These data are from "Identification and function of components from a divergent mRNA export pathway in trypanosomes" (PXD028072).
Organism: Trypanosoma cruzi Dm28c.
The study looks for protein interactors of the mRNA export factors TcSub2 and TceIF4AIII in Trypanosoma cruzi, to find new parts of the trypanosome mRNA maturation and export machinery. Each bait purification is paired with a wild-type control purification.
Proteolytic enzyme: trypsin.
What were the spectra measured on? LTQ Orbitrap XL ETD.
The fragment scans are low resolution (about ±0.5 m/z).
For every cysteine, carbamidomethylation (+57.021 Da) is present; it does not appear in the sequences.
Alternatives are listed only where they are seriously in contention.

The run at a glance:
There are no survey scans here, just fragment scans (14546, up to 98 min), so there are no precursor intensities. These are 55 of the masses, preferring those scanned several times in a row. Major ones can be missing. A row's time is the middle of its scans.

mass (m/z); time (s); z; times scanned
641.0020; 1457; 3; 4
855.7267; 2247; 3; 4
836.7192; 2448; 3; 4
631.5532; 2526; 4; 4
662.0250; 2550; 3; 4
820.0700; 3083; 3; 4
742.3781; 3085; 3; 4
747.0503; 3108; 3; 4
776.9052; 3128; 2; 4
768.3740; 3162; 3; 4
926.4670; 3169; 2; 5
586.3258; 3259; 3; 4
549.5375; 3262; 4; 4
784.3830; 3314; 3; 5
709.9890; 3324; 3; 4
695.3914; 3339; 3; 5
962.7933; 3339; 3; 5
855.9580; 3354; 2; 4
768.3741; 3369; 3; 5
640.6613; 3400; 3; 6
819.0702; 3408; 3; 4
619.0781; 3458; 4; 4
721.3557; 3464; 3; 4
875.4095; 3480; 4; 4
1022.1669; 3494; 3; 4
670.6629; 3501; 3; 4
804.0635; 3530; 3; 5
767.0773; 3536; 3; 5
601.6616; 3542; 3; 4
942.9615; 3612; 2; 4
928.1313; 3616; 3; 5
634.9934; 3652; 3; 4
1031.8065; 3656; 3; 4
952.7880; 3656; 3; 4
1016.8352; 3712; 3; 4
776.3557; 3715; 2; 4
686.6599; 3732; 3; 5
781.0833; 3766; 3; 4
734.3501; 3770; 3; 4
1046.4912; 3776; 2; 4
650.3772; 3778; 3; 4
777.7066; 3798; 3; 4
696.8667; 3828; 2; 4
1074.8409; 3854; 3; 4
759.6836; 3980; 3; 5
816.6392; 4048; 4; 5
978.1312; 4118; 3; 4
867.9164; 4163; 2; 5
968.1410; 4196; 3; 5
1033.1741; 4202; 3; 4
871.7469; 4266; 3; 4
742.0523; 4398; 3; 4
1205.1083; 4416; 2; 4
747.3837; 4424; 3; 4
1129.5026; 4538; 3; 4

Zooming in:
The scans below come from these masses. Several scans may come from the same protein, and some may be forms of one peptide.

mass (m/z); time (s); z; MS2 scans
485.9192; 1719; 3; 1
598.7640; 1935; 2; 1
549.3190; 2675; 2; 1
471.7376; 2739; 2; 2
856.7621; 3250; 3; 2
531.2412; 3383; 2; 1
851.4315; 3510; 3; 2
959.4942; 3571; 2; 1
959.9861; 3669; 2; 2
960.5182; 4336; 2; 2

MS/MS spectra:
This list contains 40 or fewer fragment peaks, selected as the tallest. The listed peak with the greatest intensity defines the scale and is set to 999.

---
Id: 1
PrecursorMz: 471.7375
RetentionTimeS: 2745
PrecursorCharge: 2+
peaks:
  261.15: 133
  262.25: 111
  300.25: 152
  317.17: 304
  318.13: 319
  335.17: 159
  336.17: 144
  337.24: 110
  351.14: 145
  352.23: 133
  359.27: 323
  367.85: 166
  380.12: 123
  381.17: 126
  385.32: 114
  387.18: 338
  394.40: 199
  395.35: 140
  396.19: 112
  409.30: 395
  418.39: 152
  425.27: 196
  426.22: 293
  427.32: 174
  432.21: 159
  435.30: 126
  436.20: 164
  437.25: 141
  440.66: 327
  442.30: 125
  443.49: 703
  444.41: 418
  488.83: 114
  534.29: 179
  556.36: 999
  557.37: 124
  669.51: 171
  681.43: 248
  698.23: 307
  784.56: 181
Sequence: GTDIFFSR (confidence 99%)
Annotation: y2 = 262.25, y3 = 409.30, y4 = 556.36, y5 = 669.51, y6 = 784.56, y7++ = 443.49, b4 = 387.18, b5 = 534.29, b6 = 681.43, y4 isotope = 557.37

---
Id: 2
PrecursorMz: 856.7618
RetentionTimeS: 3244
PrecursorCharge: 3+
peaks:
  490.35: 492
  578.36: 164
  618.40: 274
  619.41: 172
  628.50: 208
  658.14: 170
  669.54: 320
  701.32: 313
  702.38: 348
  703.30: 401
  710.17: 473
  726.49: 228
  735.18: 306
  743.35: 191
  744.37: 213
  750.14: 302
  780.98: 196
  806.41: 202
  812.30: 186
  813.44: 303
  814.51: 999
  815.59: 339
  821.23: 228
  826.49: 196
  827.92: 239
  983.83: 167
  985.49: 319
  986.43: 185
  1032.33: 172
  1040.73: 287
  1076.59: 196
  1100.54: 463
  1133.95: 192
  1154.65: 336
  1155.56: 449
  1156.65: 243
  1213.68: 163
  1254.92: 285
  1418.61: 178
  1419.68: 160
Sequence: SM[Oxidation]AIAINNPNLVTIDGNPVQGEER (confidence 90%)
Annotation: y5 = 618.40, y7 = 814.51, y9 = 985.49, y10 = 1100.54, y11 = 1213.68, y12++ = 658.14, y18++ = 983.83, b11 = 1155.56, b11++ = 578.36, b14++ = 735.18, b13-H2O++ = 669.54, y4 or b5 = 490.35, b16-H2O++ or y15-H2O++ = 812.30, y15++ or b16++ = 821.23, y7 isotope = 815.59, y9 isotope = 986.43, b11 isotope = 1156.65

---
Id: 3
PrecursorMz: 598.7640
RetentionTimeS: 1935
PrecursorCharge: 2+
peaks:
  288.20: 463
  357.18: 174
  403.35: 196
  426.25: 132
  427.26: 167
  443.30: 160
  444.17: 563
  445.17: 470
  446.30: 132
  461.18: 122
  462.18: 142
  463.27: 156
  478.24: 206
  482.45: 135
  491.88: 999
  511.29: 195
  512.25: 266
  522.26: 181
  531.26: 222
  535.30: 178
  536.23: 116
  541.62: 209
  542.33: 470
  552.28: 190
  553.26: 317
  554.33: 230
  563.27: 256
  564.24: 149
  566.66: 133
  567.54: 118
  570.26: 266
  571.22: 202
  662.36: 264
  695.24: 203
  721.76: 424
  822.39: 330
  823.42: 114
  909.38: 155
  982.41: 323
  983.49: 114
Sequence: LTCCMQDIR (confidence 99%)
Annotation: y2 = 288.20, y3 = 403.35, y4 = 531.26, y5 = 662.36, y6 = 822.39, y7 = 982.41, y7++ = 491.88, y8++ = 542.33, b4 = 535.30, b7 = 909.38, b3-H2O = 357.18, y6 isotope = 823.42, y7 isotope = 983.49

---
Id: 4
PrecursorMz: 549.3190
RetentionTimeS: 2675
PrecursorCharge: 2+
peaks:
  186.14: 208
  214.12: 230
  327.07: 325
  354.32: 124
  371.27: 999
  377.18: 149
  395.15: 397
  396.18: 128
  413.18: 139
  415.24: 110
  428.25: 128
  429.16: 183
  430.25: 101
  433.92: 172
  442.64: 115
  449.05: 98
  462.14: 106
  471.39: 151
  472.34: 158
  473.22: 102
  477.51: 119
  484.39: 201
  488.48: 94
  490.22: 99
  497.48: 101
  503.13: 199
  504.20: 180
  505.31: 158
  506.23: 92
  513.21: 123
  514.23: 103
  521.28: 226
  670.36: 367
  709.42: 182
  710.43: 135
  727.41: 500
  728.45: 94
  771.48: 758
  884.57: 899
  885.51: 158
Sequence: NVLTEGIPVR (confidence 99%)
Annotation: y3 = 371.27, y4 = 484.39, y6 = 670.36, y7 = 771.48, y8 = 884.57, b2 = 214.12, b3 = 327.07, b4 = 428.25, b7 = 727.41, b7-H2O = 709.42, a2 = 186.14, b7 isotope = 728.45, y8 isotope = 885.51

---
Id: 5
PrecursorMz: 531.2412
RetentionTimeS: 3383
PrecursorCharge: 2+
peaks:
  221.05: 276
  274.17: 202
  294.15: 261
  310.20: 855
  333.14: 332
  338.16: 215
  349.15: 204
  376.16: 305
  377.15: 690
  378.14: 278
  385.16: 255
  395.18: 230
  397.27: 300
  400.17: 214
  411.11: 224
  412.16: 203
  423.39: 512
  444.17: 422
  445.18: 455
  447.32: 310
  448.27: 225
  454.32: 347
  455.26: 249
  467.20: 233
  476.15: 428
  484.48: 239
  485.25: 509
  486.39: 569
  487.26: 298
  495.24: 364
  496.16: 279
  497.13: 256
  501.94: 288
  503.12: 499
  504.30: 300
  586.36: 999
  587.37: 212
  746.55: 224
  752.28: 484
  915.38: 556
Sequence: [Gln->pyro-Glu]-QGFCYIYK (confidence 99%)
Annotation: y2 = 310.20, y3 = 423.39, y4 = 586.36, y4++ = 294.15, y6++ = 447.32, b4 = 476.15, b6 = 752.28, b7 = 915.38, y4 isotope = 587.37

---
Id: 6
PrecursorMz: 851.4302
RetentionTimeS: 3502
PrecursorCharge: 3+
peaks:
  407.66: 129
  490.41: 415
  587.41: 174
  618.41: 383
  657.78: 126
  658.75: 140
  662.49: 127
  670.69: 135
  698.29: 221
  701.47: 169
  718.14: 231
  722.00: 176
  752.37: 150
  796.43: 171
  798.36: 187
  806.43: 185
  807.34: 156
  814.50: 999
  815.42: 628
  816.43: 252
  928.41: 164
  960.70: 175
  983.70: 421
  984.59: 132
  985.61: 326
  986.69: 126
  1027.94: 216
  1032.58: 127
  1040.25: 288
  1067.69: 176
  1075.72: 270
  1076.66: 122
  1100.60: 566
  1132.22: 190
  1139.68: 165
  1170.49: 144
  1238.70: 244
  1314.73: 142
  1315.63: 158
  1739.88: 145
Compared with scan 2, the neutral mass is about 15.99 Da lighter. Shared peaks include that scan's y5, y7, y9, y10, y12++ and y18++. Moved by the same mass: that scan's b11 to 1139.68.
Sequence: SMAIAINNPNLVTIDGNPVQGEER (confidence 99%)
Annotation: y4 = 490.41, y5 = 618.41, y7 = 814.50, y8 = 928.41, y9 = 985.61, y10 = 1100.60, y12 = 1314.73, y12++ = 657.78, y18++ = 983.70, y19++ = 1040.25, y20++ = 1075.72, y21++ = 1132.22, b6 = 587.41, b7 = 701.47, b11 = 1139.68, b12 = 1238.70, b13++ = 670.69, y7-H2O = 796.43, b14-H2O++ = 718.14, y9 isotope = 986.69

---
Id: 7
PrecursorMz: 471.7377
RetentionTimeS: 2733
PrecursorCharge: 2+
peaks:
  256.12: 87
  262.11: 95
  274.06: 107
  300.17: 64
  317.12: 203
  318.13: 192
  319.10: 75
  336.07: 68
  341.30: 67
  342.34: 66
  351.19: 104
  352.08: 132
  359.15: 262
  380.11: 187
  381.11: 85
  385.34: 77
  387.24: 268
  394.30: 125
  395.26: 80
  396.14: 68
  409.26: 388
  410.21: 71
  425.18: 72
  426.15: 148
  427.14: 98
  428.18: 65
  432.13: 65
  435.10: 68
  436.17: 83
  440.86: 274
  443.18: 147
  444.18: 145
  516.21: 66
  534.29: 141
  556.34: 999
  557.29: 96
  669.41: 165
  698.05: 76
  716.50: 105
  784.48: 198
The same precursor as scan 1 and at about the same time. Shared peaks include scan 1's b4, b5, y2, y3, y4, y5, y6 and y7++.
Sequence: GTDIFFSR (confidence 99%)
Annotation: y2 = 262.11, y3 = 409.26, y4 = 556.34, y5 = 669.41, y6 = 784.48, y7++ = 443.18, b3 = 274.06, b4 = 387.24, b5 = 534.29, b3-H2O = 256.12, b5-H2O = 516.21, y3 isotope = 410.21, y4 isotope = 557.29

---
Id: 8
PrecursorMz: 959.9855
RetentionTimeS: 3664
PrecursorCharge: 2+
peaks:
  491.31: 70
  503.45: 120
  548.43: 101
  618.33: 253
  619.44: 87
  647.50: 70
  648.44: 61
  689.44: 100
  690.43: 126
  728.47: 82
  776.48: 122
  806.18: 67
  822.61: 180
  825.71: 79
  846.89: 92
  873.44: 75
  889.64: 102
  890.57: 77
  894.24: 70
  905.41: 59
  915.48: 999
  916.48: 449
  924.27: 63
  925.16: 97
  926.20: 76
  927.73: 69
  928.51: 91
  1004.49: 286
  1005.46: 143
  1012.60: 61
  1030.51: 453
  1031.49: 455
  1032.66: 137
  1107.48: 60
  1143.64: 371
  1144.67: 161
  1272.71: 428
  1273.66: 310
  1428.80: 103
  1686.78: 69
Sequence: YIVDGVEIDPEAN[Deamidated]GVLSK (confidence 98%)
Annotation: y5 = 503.45, y6 = 618.33, y7 = 689.44, y9 = 915.48, y10 = 1030.51, y11 = 1143.64, y12 = 1272.71, y14 = 1428.80, b4 = 491.31, b5 = 548.43, b6 = 647.50, b7 = 776.48, b8 = 889.64, b9 = 1004.49, y10-H2O = 1012.60, y9 isotope = 916.48, b9 isotope = 1005.46, y11 isotope = 1144.67, y12 isotope = 1273.66

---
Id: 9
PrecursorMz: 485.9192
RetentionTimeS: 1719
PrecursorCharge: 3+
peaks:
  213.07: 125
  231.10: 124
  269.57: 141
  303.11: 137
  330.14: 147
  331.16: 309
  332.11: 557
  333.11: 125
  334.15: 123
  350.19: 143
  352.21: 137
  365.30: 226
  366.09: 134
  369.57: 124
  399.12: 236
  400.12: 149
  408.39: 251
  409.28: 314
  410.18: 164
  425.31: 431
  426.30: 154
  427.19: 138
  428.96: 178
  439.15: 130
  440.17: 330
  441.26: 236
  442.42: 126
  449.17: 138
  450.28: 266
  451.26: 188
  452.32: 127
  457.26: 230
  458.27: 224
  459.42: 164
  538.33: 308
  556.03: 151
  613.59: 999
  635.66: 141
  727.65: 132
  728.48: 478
Sequence: TEDEKDTVLHIR (confidence 99%)
Annotation: y3 = 425.31, y4 = 538.33, y9++ = 556.03, y10++ = 613.59, y10+++ = 409.28, b2 = 231.10, b2-H2O or y3++ = 213.07, y3 isotope = 426.30

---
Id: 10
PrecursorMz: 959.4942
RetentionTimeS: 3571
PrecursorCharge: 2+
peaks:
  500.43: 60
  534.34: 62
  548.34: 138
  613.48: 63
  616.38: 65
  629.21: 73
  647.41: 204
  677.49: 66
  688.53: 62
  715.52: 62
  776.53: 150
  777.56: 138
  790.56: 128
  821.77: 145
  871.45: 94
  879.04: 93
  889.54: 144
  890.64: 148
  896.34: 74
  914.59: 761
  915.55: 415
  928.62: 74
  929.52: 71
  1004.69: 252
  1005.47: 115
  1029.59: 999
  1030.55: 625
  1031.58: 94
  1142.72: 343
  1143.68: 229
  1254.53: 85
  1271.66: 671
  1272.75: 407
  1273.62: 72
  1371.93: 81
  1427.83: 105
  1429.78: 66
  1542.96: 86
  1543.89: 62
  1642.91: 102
Compared with scan 8, the neutral mass is about 0.98 Da lighter. The peaks in common include that scan's b5, b6, b7, b8 and b9.
Sequence: YIVDGVEIDPEANGVLSK (confidence 99%)
Annotation: y7 = 688.53, y9 = 914.59, y10 = 1029.59, y11 = 1142.72, y12 = 1271.66, y14 = 1427.83, y15 = 1542.96, y16++ = 821.77, b5 = 548.34, b6 = 647.41, b7 = 776.53, b8 = 889.54, b9 = 1004.69, b8-H2O = 871.45, y9 isotope = 915.55, y10 isotope = 1030.55, y11 isotope = 1143.68, y12 isotope = 1272.75

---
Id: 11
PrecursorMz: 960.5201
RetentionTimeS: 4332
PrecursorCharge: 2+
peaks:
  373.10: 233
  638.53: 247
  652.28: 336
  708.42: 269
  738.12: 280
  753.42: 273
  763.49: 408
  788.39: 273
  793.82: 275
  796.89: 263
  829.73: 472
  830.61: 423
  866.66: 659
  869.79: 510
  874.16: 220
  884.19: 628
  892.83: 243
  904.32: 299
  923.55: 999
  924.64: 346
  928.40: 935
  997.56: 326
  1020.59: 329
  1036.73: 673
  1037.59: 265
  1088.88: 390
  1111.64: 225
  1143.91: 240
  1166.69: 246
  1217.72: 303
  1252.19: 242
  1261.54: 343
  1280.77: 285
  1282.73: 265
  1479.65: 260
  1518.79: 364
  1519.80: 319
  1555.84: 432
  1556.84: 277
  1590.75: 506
Sequence: VLDLSINEIGGTVDFLSK (confidence 90%)
Annotation: y6 = 708.42, y8 = 866.66, y9 = 923.55, y10 = 1036.73, y14 = 1479.65, y15++ = 796.89, b9 = 997.56, b11 = 1111.64, b15-H2O = 1555.84, y9 isotope = 924.64

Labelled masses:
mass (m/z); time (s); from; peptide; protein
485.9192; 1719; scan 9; TEDEKDTVLHIR; Uncharacterized protein (V5BQQ6)
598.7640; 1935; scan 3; LTCCMQDIR; Uncharacterized protein (V5BQQ6)
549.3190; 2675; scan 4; NVLTEGIPVR; Uncharacterized protein (V5BQQ6)
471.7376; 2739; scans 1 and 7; GTDIFFSR; Uncharacterized protein (V5BQQ6)
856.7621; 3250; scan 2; SM[Oxidation]AIAINNPNLVTIDGNPVQGEER; Uncharacterized protein (V5BQQ6)
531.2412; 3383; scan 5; [Gln->pyro-Glu]-QGFCYIYK; Uncharacterized protein (V5BQQ6)
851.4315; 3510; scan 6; SMAIAINNPNLVTIDGNPVQGEER; Uncharacterized protein (V5BQQ6)
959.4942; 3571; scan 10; YIVDGVEIDPEANGVLSK; Uncharacterized protein (V5BQQ6)
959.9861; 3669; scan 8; YIVDGVEIDPEAN[Deamidated]GVLSK; Uncharacterized protein (V5BQQ6)
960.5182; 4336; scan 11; VLDLSINEIGGTVDFLSK; Uncharacterized protein (V5BQQ6)

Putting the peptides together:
- Scans 1, 2, 3, 4, 5, 6, 7, 8, 9, 10 and 11: 8 peptides of Uncharacterized protein (TCDM_02643, V5BQQ6). These scans cover residues 64-81, 169-192, 253-271, 277-284, 341-358, 361-368 and 375-386 of its 914 residues.